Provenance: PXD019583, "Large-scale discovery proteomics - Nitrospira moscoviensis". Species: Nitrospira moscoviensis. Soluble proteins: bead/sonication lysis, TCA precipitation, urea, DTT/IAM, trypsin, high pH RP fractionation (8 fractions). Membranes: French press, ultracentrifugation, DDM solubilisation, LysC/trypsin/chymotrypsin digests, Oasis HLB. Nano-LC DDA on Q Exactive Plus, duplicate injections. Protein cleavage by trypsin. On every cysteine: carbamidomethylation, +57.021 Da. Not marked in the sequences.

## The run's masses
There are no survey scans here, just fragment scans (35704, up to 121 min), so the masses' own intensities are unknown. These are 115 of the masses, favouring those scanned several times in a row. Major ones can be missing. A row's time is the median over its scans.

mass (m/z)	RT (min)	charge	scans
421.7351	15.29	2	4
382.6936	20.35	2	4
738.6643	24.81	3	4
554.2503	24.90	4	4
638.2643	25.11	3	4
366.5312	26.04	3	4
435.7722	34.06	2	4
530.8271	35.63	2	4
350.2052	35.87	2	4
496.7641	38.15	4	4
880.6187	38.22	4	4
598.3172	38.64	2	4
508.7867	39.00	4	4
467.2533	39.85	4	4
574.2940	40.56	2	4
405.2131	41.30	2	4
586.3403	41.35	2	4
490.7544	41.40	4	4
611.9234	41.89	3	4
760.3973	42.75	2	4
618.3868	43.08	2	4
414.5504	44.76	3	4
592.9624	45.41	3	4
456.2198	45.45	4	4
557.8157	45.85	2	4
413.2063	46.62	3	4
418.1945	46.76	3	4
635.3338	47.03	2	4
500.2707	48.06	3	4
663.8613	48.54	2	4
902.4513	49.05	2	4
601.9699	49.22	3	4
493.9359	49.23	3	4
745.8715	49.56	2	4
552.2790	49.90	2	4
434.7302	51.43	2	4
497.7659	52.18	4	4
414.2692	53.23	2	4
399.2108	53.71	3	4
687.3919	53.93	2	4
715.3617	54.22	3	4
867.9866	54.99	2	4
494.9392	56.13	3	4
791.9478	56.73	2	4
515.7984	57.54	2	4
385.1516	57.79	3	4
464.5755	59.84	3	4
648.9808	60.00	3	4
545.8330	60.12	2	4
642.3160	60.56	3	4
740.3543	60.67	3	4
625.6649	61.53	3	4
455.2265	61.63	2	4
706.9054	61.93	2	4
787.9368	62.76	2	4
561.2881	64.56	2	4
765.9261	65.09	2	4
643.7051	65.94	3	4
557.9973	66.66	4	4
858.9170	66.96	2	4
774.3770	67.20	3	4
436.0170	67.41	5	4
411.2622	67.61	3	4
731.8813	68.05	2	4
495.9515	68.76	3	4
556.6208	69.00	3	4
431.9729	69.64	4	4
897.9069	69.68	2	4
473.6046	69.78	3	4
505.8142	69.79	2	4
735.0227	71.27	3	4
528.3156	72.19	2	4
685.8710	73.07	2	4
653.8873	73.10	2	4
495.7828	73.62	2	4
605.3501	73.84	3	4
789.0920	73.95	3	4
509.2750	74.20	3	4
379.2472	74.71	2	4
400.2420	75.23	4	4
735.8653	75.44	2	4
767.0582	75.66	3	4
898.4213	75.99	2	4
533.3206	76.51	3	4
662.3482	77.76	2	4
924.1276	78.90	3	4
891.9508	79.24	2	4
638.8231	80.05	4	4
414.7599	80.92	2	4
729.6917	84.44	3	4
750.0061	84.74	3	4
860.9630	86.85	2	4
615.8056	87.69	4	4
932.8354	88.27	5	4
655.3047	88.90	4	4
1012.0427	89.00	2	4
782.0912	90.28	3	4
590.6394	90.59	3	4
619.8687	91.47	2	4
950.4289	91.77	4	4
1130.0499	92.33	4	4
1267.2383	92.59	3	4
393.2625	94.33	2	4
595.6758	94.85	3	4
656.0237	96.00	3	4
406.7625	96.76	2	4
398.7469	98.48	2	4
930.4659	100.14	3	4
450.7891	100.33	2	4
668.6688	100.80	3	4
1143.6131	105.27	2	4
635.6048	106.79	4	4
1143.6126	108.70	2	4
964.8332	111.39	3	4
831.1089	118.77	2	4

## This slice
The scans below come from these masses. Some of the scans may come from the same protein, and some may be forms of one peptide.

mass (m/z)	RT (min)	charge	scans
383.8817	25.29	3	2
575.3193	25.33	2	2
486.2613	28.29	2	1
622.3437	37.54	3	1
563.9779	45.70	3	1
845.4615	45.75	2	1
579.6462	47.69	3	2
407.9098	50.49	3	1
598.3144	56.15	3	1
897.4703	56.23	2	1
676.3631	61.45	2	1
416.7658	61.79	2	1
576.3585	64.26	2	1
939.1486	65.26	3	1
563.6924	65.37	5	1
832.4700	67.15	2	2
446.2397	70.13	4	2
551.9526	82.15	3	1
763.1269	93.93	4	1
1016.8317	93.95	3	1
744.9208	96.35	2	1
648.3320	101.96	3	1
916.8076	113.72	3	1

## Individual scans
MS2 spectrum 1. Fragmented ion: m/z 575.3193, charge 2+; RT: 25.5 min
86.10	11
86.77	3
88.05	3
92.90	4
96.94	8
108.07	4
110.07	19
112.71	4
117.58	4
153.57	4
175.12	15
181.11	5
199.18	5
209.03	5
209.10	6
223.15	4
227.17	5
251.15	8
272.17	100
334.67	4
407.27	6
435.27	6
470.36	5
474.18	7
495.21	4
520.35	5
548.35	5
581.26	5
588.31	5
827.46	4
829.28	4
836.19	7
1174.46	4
Possible identities:
1) ILAHLSQDPR - 0.99
Source protein: DNA polymerase I (polA, A0A0K2GIU7)
Peak labels:
- imm. L/I, 86.10
- imm. H, 110.07
- y1, 175.12
- int AH-CO, 181.11
- a2, 199.18
- int AH, 209.10
- int HL-CO, 223.15
- b2, 227.17
- int HL, 251.15
- y2, 272.17
- a4, 407.27
- b4, 435.27
- b5, 548.35

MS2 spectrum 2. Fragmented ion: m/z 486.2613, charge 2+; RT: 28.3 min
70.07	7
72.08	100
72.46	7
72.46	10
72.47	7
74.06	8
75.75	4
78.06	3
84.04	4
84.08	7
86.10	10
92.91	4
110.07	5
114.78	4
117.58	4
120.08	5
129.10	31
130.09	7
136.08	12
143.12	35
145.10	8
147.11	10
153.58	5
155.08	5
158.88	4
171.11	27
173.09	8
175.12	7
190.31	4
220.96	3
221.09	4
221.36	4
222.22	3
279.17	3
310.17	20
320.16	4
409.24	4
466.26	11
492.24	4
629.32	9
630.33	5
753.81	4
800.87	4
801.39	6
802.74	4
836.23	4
Possible identities:
1) VATAYGVYK - 0.99
Source protein: thioredoxin-dependent peroxiredoxin (bcp, A0A0K2GAH9)
Peak labels:
- imm. V, 72.08
- imm. T, 74.06
- imm. K-NH3, 84.08
- y1-H2O, 129.10
- y1-NH3, 130.09
- imm. Y, 136.08
- a2, 143.12
- int AT-CO, 145.10
- y1, 147.11
- int AT-H2O, 155.08
- b2, 171.11
- int AT, 173.09
- int YG, 221.09
- y2, 310.17
- int YGV, 320.16
- y3, 409.24
- y4, 466.26
- y5, 629.32

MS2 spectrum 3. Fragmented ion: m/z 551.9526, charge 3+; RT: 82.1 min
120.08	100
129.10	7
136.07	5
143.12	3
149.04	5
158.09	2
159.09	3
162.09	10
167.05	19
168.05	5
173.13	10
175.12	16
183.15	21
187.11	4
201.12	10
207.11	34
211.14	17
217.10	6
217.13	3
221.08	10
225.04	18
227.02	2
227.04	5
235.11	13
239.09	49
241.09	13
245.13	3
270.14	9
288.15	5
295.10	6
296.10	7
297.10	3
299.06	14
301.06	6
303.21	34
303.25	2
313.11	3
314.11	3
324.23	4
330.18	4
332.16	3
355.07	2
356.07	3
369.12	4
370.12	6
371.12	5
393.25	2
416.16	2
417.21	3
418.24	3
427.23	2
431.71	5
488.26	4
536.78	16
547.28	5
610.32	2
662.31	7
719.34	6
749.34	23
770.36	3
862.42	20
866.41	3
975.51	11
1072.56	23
Possible identities:
1) FSLSFPLLSDEDKR - 0.99
Source protein: thioredoxin-dependent peroxiredoxin (bcp, A0A0K2GAH9)
Peak labels:
- imm. F, 120.08
- y1-NH3, 158.09
- int SL-CO, 173.13
- y1, 175.12
- int PL-CO, 183.15
- int SL, 201.12
- a2, 207.11
- int PL, 211.14
- b2-H2O, 217.10
- int FP-CO, 217.13
- b2, 235.11
- int FP, 245.13
- int SLS-H2O, 270.14
- int SLS, 288.15
- y2, 303.21
- int PLL, 324.23
- b3-H2O, 330.18
- int SFP, 332.16
- b4-H2O, 417.21
- y3, 418.24
- y7^2, 431.71
- y8^2, 488.26
- y9^2, 536.78
- y4, 547.28
- y10^2, 610.32
- y5, 662.31
- y6, 749.34
- y7, 862.42
- y8, 975.51
- y9, 1072.56

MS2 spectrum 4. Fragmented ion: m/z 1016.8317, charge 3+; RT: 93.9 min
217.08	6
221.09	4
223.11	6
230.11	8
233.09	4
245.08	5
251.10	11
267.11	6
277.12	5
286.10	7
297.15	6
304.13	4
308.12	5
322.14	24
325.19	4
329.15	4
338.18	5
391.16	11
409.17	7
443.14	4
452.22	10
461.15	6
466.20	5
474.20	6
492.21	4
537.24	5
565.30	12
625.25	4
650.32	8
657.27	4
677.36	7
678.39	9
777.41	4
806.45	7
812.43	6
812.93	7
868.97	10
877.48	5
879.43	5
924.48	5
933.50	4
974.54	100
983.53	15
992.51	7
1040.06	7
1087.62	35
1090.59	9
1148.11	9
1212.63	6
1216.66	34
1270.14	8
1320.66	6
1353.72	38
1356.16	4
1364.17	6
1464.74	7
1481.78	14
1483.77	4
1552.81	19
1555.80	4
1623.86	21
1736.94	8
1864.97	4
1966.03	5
Possible identities:
1) TGYSTDEDTLTQLAAQHELPAQILNYR - 0.99
Source protein: DNA polymerase I (polA, A0A0K2GIU7)
Peak labels:
- int TD, 217.08
- int GY, 221.09
- int YS-CO, 223.11
- int TQ, 230.11
- int YS-H2O, 233.09
- int DE, 245.08
- int YS, 251.10
- int HE, 267.11
- int PAQ, 297.15
- b3-H2O, 304.13
- int GYS, 308.12
- b3, 322.14
- y2, 338.18
- b4-H2O, 391.16
- b4, 409.17
- y3, 452.22
- int TDED, 461.15
- int AQHE, 466.20
- b5-H2O, 492.21
- y4, 565.30
- b6, 625.25
- y11^2, 677.36
- y5, 678.39
- y6, 806.45
- y14^2, 812.43
- y14^2 iso1, 812.93
- y15^2, 868.97
- y7, 877.48
- y16-NH3^2, 924.48
- y8, 974.54
- y17^2, 983.53
- y18^2, 1040.06
- y9, 1087.62
- y19^2, 1090.59
- y20^2, 1148.11
- y21^2, 1212.63
- y10, 1216.66
- y22^2, 1270.14
- y23^2, 1320.66
- y11, 1353.72
- b25^2, 1356.16
- y24^2, 1364.17
- y12-NH3, 1464.74
- y12, 1481.78
- y13, 1552.81
- y14, 1623.86
- y15, 1736.94
- y16, 1864.97
- y17, 1966.03

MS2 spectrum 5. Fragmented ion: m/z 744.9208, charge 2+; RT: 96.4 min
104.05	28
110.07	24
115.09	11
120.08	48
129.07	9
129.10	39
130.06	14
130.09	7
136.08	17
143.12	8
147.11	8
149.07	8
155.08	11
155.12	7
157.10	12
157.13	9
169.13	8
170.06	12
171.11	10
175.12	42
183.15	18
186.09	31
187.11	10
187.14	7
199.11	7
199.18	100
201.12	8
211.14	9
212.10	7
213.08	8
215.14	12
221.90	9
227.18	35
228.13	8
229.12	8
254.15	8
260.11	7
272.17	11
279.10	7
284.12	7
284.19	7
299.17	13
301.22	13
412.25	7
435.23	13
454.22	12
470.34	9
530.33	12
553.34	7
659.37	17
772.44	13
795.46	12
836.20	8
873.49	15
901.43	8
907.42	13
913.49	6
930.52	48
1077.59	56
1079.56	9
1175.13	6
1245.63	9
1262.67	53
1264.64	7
Possible identities:
1) LIGQFGTIEELLR - 0.99
Source protein: DNA polymerase I (polA, A0A0K2GIU7)
Peak labels:
- imm. F, 120.08
- int IG-CO, 143.12
- int IG, 171.11
- y1, 175.12
- int GQ, 186.09
- int TI-CO, 187.14
- a2, 199.18
- int TI, 215.14
- b2, 227.18
- b3, 284.19
- int IGQ, 299.17
- b4, 412.25
- y4, 530.33
- y5, 659.37
- y6, 772.44
- y8-NH3, 913.49
- y8, 930.52
- y9, 1077.59
- y11-NH3, 1245.63
- y11, 1262.67

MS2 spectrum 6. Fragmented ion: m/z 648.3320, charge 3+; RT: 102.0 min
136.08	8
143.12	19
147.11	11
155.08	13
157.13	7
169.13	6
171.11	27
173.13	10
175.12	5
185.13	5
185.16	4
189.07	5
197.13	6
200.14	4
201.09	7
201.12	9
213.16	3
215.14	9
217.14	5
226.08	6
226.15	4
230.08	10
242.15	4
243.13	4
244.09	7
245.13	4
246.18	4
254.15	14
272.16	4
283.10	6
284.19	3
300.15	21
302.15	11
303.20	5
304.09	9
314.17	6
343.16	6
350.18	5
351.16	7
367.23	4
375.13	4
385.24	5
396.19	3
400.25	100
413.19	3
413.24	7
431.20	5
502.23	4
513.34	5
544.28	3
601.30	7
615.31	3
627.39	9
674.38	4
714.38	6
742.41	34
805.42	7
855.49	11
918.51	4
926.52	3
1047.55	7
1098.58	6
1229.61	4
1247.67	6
Possible identities:
1) VAEIMGLMGDAIDNIPGVK - 0.99
Source protein: DNA polymerase I (polA, A0A0K2GIU7)
Peak labels:
- a2, 143.12
- y1, 147.11
- int PG, 155.08
- int AI-CO, 157.13
- b2, 171.11
- int AI, 185.13
- int MG, 189.07
- int AE, 201.09
- int EI-CO, 215.14
- int IM-CO, 217.14
- int DN, 230.08
- int EI, 243.13
- int GDA, 244.09
- int IM, 245.13
- y2, 246.18
- int PGV, 254.15
- a3, 272.16
- b3, 300.15
- int IMG, 302.15
- y3, 303.20
- int MGD, 304.09
- int AEI, 314.17
- int IDN, 343.16
- int IPGV, 367.23
- int MGDA, 375.13
- a4, 385.24
- y4, 400.25
- b4, 413.24
- int EIMG, 431.20
- y5, 513.34
- b5, 544.28
- b6, 601.30
- y12^2, 615.31
- y6, 627.39
- b7, 714.38
- y7, 742.41
- y8, 855.49
- y9, 926.52
- y11, 1098.58
- y12, 1229.61

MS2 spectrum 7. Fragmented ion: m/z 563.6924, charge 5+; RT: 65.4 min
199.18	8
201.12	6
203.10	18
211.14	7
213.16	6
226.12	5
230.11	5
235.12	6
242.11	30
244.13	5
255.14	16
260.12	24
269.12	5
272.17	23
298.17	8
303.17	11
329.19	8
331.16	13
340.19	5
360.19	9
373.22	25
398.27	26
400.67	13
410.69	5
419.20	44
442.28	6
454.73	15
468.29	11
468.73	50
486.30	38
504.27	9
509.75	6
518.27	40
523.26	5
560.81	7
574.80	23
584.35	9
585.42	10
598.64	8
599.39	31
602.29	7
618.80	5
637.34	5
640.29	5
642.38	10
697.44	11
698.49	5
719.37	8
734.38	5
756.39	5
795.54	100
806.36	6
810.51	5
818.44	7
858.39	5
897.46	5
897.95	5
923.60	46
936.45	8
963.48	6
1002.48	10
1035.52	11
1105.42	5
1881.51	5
Possible identities:
1) KAEQAGHDVVIVTSDKDMYQLLTPR - 0.90
Source protein: DNA polymerase I (polA, A0A0K2GIU7)
Peak labels:
- y2-NH3, 255.14
- y2, 272.17
- int SDK, 331.16
- y3, 373.22
- b8-NH3^2, 410.69
- b8^2, 419.20
- y4-H2O, 468.29
- b9^2, 468.73
- y4, 486.30
- b10-NH3^2, 509.75
- b10^2, 518.27
- y13^3, 523.26
- b11^2, 574.80
- b17^3, 598.64
- y5, 599.39
- b17^2, 897.46
- b9, 936.45
- b10, 1035.52

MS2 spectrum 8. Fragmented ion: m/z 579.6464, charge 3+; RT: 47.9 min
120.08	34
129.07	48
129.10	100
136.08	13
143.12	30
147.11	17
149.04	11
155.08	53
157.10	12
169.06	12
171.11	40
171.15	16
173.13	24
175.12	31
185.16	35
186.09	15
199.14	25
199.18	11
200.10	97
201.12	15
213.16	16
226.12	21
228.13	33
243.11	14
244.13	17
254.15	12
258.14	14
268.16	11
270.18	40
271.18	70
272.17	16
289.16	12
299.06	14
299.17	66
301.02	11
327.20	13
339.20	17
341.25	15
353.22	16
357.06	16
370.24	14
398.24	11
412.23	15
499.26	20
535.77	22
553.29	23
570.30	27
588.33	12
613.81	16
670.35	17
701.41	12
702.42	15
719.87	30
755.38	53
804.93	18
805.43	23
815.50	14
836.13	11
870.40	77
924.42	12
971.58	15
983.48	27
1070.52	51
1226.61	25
Possible identities:
1) AGAVVLGVSLDGQASHQK - 0.99
Source protein: thioredoxin-dependent peroxiredoxin (bcp, A0A0K2GAH9)
Peak labels:
- b2, 129.07
- y1-H2O, 129.10
- y1, 147.11
- b3, 200.10
- int GVS-H2O, 226.12
- int GAV, 228.13
- int GVS, 244.13
- y2-NH3, 258.14
- int AVV, 270.18
- a4, 271.18
- b4, 299.17
- int GAVV, 327.20
- a5, 370.24
- b5, 398.24
- y3, 412.23
- y4, 499.26
- y10^2, 535.77
- y5, 570.30
- y12^2, 613.81
- y13^2, 670.35
- y7, 755.38
- y16^2, 804.93
- y16^2 iso1, 805.43
- y8, 870.40
- y9, 983.48
- y10, 1070.52
- y12, 1226.61

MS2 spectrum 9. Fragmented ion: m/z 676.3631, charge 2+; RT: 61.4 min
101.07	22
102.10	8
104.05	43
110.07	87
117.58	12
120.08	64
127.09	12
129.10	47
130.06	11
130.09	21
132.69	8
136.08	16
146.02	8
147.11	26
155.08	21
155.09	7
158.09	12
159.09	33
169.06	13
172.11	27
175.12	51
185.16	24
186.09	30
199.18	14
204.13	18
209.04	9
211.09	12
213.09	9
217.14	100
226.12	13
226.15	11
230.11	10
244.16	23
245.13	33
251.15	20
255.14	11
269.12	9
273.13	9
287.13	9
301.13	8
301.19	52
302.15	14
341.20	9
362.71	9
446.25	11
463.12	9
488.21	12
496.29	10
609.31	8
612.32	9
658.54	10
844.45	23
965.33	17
Possible identities: none found

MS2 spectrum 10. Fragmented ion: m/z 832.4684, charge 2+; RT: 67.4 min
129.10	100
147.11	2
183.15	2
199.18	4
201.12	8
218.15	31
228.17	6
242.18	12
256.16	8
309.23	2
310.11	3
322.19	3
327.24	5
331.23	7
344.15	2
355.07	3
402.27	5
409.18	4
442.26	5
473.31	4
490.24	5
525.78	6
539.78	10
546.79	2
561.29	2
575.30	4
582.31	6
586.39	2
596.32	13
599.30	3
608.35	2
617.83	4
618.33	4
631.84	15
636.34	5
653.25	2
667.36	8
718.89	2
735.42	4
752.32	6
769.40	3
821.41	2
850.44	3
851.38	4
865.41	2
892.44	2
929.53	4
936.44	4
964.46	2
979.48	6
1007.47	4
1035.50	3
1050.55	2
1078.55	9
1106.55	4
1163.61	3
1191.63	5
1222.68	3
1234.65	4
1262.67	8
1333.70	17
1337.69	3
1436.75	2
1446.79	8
Possible identities:
1) VKVDGHVDEVLAALKA - 0.99
Source protein: thioredoxin-dependent peroxiredoxin (bcp, A0A0K2GAH9)
Peak labels:
- y2-NH3, 201.12
- y2, 218.15
- b2, 228.17
- int LK, 242.18
- int LAA, 256.16
- b3-H2O, 309.23
- int DGH, 310.11
- b3, 327.24
- y3, 331.23
- int VDE, 344.15
- y4, 402.27
- int VDGH, 409.18
- b4, 442.26
- y5, 473.31
- b9^2, 490.24
- b10^2, 539.78
- y6, 586.39
- b11^2, 596.32
- a6, 608.35
- b6-H2O, 618.33
- b12^2, 631.84
- b6, 636.34
- b13^2, 667.36
- y14^2, 718.89
- b7, 735.42
- b8, 850.44
- y9, 929.53
- b9, 979.48
- a10, 1050.55
- b10, 1078.55
- b11, 1191.63
- y12, 1222.68
- b12, 1262.67
- b13, 1333.70
- y13, 1337.69
- y14, 1436.75
- b14, 1446.79

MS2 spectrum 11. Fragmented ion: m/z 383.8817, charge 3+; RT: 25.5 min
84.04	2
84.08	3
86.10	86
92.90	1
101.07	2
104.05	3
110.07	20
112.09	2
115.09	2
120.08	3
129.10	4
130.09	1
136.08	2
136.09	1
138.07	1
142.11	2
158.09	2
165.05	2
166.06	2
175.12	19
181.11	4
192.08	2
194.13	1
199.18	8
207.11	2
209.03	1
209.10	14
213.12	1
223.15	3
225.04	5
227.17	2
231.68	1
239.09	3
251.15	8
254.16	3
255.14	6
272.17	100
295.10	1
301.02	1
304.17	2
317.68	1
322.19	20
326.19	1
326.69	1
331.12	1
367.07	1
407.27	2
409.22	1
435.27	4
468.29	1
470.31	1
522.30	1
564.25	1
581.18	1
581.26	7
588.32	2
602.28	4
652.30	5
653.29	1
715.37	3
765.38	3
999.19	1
Same neutral mass as scan 1, in a different charge state and at about the same time. Shared peaks include that scan's b2, b4, y1 and y2.
Possible identities:
1) ILAHLSQDPR - 0.95
Source protein: DNA polymerase I (polA, A0A0K2GIU7)
Peak labels:
- imm. Q-NH3, 84.04
- imm. L/I, 86.10
- imm. Q, 101.07
- imm. H, 110.07
- imm. R-NH3, 112.09
- y1-NH3, 158.09
- y1, 175.12
- int AH-CO, 181.11
- a2, 199.18
- int AH, 209.10
- int HL-CO, 223.15
- b2, 227.17
- int HL, 251.15
- y2-H2O, 254.16
- y2-NH3, 255.14
- y2, 272.17
- int LAH, 322.19
- int SQD, 331.12
- a4, 407.27
- int AHLS, 409.22
- b4, 435.27
- y5, 602.28
- y6, 715.37

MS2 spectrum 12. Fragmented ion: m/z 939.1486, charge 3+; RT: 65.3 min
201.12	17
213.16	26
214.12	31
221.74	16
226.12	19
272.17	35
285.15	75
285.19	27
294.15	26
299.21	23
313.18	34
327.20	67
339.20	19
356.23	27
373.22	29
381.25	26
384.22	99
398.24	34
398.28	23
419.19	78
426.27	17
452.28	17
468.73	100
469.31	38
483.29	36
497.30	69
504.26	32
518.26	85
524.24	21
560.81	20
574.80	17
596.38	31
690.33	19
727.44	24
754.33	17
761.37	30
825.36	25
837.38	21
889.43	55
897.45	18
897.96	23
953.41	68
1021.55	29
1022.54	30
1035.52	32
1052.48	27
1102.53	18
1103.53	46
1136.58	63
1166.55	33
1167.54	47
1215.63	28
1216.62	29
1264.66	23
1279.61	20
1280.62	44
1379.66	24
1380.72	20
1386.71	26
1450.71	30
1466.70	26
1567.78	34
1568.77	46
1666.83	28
Possible identities:
1) KAEQAGHDVVIVTSDKDMYQLLTPR as its M+1 isotope - 0.90
Source protein: DNA polymerase I (polA, A0A0K2GIU7)
Peak labels:
- y2, 272.17
- y3, 373.22
- b8^2, 419.19
- b9^2, 468.73
- b10^2, 518.26
- b11^2, 574.80
- y6, 727.44
- b8, 837.38
- b17^2, 897.45
- b17^2 iso1, 897.96
- y8, 1021.55
- b10, 1035.52
- y9, 1136.58
- y10, 1264.66
- y12, 1466.70
- y13, 1567.78
- y13 iso1, 1568.77
- y14, 1666.83

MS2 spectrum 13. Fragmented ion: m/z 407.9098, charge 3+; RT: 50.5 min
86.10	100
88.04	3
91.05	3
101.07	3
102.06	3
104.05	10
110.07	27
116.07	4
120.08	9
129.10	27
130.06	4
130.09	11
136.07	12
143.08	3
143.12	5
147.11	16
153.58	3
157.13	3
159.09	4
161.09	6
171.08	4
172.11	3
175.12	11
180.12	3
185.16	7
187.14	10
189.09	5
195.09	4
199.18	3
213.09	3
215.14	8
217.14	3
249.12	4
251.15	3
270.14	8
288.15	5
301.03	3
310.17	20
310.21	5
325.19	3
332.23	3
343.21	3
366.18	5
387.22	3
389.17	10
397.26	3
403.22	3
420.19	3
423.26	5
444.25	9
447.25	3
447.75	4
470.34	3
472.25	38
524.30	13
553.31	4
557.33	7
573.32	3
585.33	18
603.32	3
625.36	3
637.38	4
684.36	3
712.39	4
Possible identities:
1) RVSELLTLYK - 0.99
Source protein: Biopolymer transport protein exbB (exbB, A0A0K2G8P5)
Peak labels:
- imm. L/I, 86.10
- imm. E, 102.06
- b2-NH3^2, 120.08
- y1-H2O, 129.10
- y1-NH3, 130.09
- imm. Y, 136.07
- y1, 147.11
- int LT-CO, 187.14
- int LT, 215.14
- y2, 310.17
- b3-H2O, 325.19
- b3, 343.21
- y3, 423.26
- a4, 444.25
- b4, 472.25
- y4, 524.30
- a5, 557.33
- b5, 585.33
- y5, 637.38

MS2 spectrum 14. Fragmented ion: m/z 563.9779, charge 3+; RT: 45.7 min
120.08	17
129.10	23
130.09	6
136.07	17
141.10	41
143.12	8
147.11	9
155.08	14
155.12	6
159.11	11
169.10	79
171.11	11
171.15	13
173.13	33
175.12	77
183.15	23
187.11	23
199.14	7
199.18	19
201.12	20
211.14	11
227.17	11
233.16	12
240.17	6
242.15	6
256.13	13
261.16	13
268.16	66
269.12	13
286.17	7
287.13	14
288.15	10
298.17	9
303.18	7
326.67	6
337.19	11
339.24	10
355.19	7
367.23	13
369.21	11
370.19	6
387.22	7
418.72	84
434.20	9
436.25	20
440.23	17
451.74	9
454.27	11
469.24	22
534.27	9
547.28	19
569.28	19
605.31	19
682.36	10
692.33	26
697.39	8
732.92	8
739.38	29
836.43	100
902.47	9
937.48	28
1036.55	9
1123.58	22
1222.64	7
Possible identities:
1) LSPAVVSVTPGLEHQR - 0.99
Source protein: Leucine--tRNA ligase (leuS, A0A0K2GJ43)
Peak labels:
- int PA-CO, 141.10
- int AV-CO, 143.12
- int PG, 155.08
- int VS-CO, 159.11
- int PA, 169.10
- int AV, 171.11
- int VV-CO, 171.15
- a2, 173.13
- y1, 175.12
- int VS, 187.11
- int VV, 199.14
- b2, 201.12
- int SPA, 256.13
- int PAV, 268.16
- int VVS, 286.17
- int SVT, 288.15
- b3, 298.17
- y2, 303.18
- int SPAV, 355.19
- int PAVV, 367.23
- b4, 369.21
- y6^2, 370.19
- int VSVT, 387.22
- y7^2, 418.72
- y3, 440.23
- int PAVVS, 454.27
- y8^2, 469.24
- y4, 569.28
- y5, 682.36
- y6, 739.38
- y7, 836.43
- y8, 937.48
- y9, 1036.55
- y10, 1123.58
- y11, 1222.64

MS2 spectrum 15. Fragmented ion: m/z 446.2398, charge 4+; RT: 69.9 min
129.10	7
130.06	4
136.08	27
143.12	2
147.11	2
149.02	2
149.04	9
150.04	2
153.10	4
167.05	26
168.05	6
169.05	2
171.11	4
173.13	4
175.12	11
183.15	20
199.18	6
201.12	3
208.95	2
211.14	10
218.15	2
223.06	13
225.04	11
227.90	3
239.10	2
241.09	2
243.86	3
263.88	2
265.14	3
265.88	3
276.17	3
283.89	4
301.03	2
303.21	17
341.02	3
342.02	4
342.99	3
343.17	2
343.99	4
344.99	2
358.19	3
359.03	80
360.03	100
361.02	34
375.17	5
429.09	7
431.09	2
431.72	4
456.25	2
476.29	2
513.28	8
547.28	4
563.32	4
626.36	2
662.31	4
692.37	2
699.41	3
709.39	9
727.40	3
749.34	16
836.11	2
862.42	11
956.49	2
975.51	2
Compared with scan 3, the neutral mass is about 128.09 Da heavier. Recurring here: that scan's y1, y2, y4, y5, y6, y7, y7^2 and y8.
Possible identities:
1) KFSLSFPLLSDEDKR - 0.99
Source protein: thioredoxin-dependent peroxiredoxin (bcp, A0A0K2GAH9)
Peak labels:
- y1, 175.12
- y4-H2O^2, 265.14
- b2, 276.17
- y2, 303.21
- y9^3, 358.19
- y6^2, 375.17
- y7^2, 431.72
- b4, 476.29
- y4, 547.28
- b5, 563.32
- y5, 662.31
- b6-H2O, 692.37
- y6, 749.34
- y7, 862.42
- y8, 975.51

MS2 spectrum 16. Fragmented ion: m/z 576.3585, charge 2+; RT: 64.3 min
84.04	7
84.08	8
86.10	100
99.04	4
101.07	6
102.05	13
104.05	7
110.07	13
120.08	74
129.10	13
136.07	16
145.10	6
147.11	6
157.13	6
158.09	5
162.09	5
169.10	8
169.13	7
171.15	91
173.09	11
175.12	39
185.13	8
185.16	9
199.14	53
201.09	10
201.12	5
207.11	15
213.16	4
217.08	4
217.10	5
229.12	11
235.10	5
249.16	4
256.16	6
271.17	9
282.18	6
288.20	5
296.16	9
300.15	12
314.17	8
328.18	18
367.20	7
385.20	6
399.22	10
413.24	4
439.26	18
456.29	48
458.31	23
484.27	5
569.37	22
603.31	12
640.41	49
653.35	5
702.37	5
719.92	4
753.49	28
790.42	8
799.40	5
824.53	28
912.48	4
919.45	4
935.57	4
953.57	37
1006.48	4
Possible identities:
1) VVEALAIPAIR - 0.99
Source protein: DNA polymerase I (polA, A0A0K2GIU7)
Peak labels:
- imm. E-H2O, 84.04
- imm. L/I, 86.10
- imm. E, 102.05
- int AL-CO, 157.13
- y1-NH3, 158.09
- int PA, 169.10
- a2, 171.15
- int EA-CO, 173.09
- y1, 175.12
- int AL, 185.13
- b2, 199.14
- int EA, 201.09
- int VE-CO, 201.12
- int VE, 229.12
- int ALA, 256.16
- y2-NH3, 271.17
- int AIP, 282.18
- y2, 288.20
- int EAL-H2O, 296.16
- int VEA, 300.15
- int EAL, 314.17
- b3, 328.18
- int EALA, 385.20
- b4, 399.22
- int VEAL, 413.24
- y4-NH3, 439.26
- y4, 456.29
- y5, 569.37
- y6, 640.41
- y7, 753.49
- y8, 824.53
- y9-H2O, 935.57
- y9, 953.57

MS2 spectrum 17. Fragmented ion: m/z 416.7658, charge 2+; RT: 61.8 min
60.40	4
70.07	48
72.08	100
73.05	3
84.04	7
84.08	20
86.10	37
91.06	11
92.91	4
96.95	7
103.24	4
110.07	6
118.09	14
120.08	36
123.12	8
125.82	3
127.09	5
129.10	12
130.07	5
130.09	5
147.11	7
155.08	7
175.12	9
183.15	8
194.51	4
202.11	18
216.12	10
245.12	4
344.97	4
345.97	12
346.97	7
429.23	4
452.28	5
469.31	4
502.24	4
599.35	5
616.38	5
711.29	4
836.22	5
Possible identities:
1) KLINFVV - 0.90
Source protein: Leucine--tRNA ligase (leuS, A0A0K2GJ43)
Peak labels:
- imm. V, 72.08
- imm. K-NH3, 84.08
- imm. L/I, 86.10
- y1, 118.09
- imm. F, 120.08
- b4-NH3, 452.28
- b4, 469.31
- b5-NH3, 599.35
- b5, 616.38

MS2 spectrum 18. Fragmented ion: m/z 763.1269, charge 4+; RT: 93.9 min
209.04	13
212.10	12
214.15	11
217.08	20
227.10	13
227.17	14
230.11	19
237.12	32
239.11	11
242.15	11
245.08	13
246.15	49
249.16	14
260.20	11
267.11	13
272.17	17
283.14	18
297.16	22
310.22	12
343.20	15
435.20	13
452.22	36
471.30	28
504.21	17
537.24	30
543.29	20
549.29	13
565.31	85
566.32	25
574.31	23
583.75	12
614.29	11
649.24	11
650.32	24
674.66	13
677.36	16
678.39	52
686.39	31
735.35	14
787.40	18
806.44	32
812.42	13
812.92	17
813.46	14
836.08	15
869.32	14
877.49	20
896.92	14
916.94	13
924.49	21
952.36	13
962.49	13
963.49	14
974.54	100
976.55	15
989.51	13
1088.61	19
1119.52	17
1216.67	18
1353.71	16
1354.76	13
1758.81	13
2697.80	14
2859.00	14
Possible identities:
1) TGYSTDEDTLTQLAAQHELPAQILNYR as its M+1 isotope - 0.90
Source protein: DNA polymerase I (polA, A0A0K2GIU7)
Peak labels:
- int PAQ, 297.16
- int LTQ, 343.20
- y3-NH3, 435.20
- y3, 452.22
- y4, 565.31
- y11^2, 677.36
- y5, 678.39
- y6, 806.44
- y14^2, 812.42
- y14^2 iso1, 812.92
- b8, 869.32
- y7, 877.49
- y16-NH3^2, 924.49
- b9-H2O, 952.36
- y8, 974.54
- y10, 1216.67
- y11, 1353.71

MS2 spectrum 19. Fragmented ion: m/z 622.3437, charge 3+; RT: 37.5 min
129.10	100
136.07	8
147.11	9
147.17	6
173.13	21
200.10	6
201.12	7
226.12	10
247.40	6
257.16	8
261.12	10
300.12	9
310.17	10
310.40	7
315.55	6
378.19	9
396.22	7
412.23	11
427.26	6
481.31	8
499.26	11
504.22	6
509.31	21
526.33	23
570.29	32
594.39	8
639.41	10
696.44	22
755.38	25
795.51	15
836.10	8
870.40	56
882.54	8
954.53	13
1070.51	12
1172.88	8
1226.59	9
Compared with scan 8, the neutral mass is about 128.09 Da heavier. Shared peaks include that scan's y1, y3, y4, y5, y7, y8, y10 and y12. Shifted by that mass: scan 8's b2 to 257.16 (b3 here), b4 to 427.26 (b5 here), b5 to 526.33 (b6 here).
Possible identities:
1) KAGAVVLGVSLDGQASHQK - 0.99
Source protein: thioredoxin-dependent peroxiredoxin (bcp, A0A0K2GAH9)
Peak labels:
- y1-H2O, 129.10
- y1, 147.11
- int SL-CO, 173.13
- int QA, 200.10
- int SL, 201.12
- b3, 257.16
- y7^2, 378.19
- y3, 412.23
- b5, 427.26
- y4, 499.26
- b6-NH3, 509.31
- b6, 526.33
- y5, 570.29
- b7, 639.41
- b8, 696.44
- y7, 755.38
- b9, 795.51
- y8, 870.40
- b10, 882.54
- y10, 1070.51
- y12, 1226.59

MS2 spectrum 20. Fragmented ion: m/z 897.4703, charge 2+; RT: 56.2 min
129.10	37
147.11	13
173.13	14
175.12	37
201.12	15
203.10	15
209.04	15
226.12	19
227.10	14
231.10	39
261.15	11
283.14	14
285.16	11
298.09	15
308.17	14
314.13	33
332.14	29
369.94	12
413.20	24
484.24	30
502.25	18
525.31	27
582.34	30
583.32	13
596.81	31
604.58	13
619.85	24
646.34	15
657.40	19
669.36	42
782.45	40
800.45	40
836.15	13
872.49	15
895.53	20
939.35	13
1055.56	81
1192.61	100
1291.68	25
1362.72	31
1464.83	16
Possible identities:
1) TETVAVHCLLSGPPGVR as its M+1 isotope - 0.99
Source protein: DNA polymerase I (polA, A0A0K2GIU7)
Peak labels:
- int TV-CO, 173.13
- y1, 175.12
- int TV, 201.12
- a2, 203.10
- b2, 231.10
- int HC, 298.09
- int AVH, 308.17
- b3-H2O, 314.13
- b3, 332.14
- b4-H2O, 413.20
- b5-H2O, 484.24
- b5, 502.25
- y5, 525.31
- y6, 582.34
- y11^2, 596.81
- y12^2, 646.34
- y7, 669.36
- y8, 782.45
- y9, 895.53
- y10, 1055.56
- y11, 1192.61
- y12, 1291.68
- y13, 1362.72

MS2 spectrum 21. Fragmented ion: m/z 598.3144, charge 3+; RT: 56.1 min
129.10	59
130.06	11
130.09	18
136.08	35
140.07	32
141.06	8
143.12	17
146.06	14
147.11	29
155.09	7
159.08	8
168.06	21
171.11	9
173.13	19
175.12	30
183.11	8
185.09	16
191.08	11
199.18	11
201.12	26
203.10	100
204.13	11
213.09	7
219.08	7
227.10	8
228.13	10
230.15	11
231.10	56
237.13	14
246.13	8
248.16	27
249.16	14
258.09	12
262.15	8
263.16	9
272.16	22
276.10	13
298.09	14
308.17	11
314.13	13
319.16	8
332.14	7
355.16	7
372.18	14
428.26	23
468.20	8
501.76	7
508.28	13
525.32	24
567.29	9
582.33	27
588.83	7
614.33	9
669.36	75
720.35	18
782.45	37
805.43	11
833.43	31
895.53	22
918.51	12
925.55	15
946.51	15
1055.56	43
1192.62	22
Possible identities:
1) TETVAVHCLLSGPPGVR - 0.99
Source protein: DNA polymerase I (polA, A0A0K2GIU7)
Peak labels:
- int VA-CO, 143.12
- int VA, 171.11
- int TV-CO, 173.13
- y1, 175.12
- int TV-H2O, 183.11
- int TV, 201.12
- a2, 203.10
- b2-H2O, 213.09
- b2, 231.10
- int VH, 237.13
- y5^2, 263.16
- int TVA, 272.16
- int HC, 298.09
- int AVH, 308.17
- b3-H2O, 314.13
- b3, 332.14
- y4, 428.26
- int AVHC, 468.20
- y5-NH3, 508.28
- y5, 525.32
- y6, 582.33
- y7, 669.36
- y8, 782.45
- y9, 895.53
- y10, 1055.56
- y11, 1192.62

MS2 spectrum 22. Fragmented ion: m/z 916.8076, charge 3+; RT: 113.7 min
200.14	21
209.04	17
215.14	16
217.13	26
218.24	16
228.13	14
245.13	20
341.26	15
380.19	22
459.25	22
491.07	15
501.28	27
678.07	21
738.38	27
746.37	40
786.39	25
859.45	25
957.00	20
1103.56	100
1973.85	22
Possible identities: none found

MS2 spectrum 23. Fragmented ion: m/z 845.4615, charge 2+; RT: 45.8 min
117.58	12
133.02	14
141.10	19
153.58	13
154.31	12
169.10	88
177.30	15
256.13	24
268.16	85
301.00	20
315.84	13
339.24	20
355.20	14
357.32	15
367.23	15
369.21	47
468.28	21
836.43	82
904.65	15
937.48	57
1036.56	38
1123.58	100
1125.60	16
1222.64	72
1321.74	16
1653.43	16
Same neutral mass as scan 14, in a different charge state and at about the same time. The peaks in common include scan 14's b4, y7, y8, y9, y10 and y11.
Possible identities:
1) LSPAVVSVTPGLEHQR - 0.90
Source protein: Leucine--tRNA ligase (leuS, A0A0K2GJ43)
Peak labels:
- int PA-CO, 141.10
- int PA, 169.10
- int SPA, 256.13
- int PAV, 268.16
- int SPAV, 355.20
- int PAVV, 367.23
- b4, 369.21
- b5, 468.28
- y7, 836.43
- y8, 937.48
- y9, 1036.56
- y10, 1123.58
- y11, 1222.64
- y12, 1321.74

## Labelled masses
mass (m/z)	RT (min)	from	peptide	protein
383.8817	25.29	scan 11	ILAHLSQDPR	polA
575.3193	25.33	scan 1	ILAHLSQDPR	polA
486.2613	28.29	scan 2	VATAYGVYK	bcp
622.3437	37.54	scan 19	KAGAVVLGVSLDGQASHQK	bcp
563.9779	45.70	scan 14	LSPAVVSVTPGLEHQR	leuS
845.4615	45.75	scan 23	LSPAVVSVTPGLEHQR	leuS
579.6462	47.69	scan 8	AGAVVLGVSLDGQASHQK	bcp
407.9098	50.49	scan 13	RVSELLTLYK	exbB
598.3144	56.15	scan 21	TETVAVHCLLSGPPGVR	polA
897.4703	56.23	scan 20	TETVAVHCLLSGPPGVR as its M+1 isotope	polA
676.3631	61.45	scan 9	unknown	-
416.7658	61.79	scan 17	KLINFVV	leuS
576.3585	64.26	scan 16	VVEALAIPAIR	polA
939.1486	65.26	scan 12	KAEQAGHDVVIVTSDKDMYQLLTPR as its M+1 isotope	polA
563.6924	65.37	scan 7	KAEQAGHDVVIVTSDKDMYQLLTPR	polA
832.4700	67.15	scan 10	VKVDGHVDEVLAALKA	bcp
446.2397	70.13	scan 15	KFSLSFPLLSDEDKR	bcp
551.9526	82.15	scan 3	FSLSFPLLSDEDKR	bcp
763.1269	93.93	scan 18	TGYSTDEDTLTQLAAQHELPAQILNYR as its M+1 isotope	polA
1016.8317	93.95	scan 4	TGYSTDEDTLTQLAAQHELPAQILNYR	polA
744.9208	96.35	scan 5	LIGQFGTIEELLR	polA
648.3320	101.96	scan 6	VAEIMGLMGDAIDNIPGVK	polA
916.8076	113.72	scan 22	unknown	-

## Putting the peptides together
- Scans 1, 4, 5, 6, 7, 11, 12, 16, 18, 20 and 21: 7 peptides of DNA polymerase I (polA, A0A0K2GIU7). These scans cover residues 93-103, 119-143, 171-189, 199-211, 313-329, 551-577 and 659-668 of its 878 residues.
- Scans 2, 3, 8, 10, 15 and 19: 6 peptides of thioredoxin-dependent peroxiredoxin (bcp, A0A0K2GAH9). These scans cover residues 63-81, 85-108 and 140-155 of its 155 residues.
- Scans 14, 17 and 23: 2 peptides of Leucine--tRNA ligase (leuS, A0A0K2GJ43). These scans cover residues 650-665 and 805-811 of its 811 residues.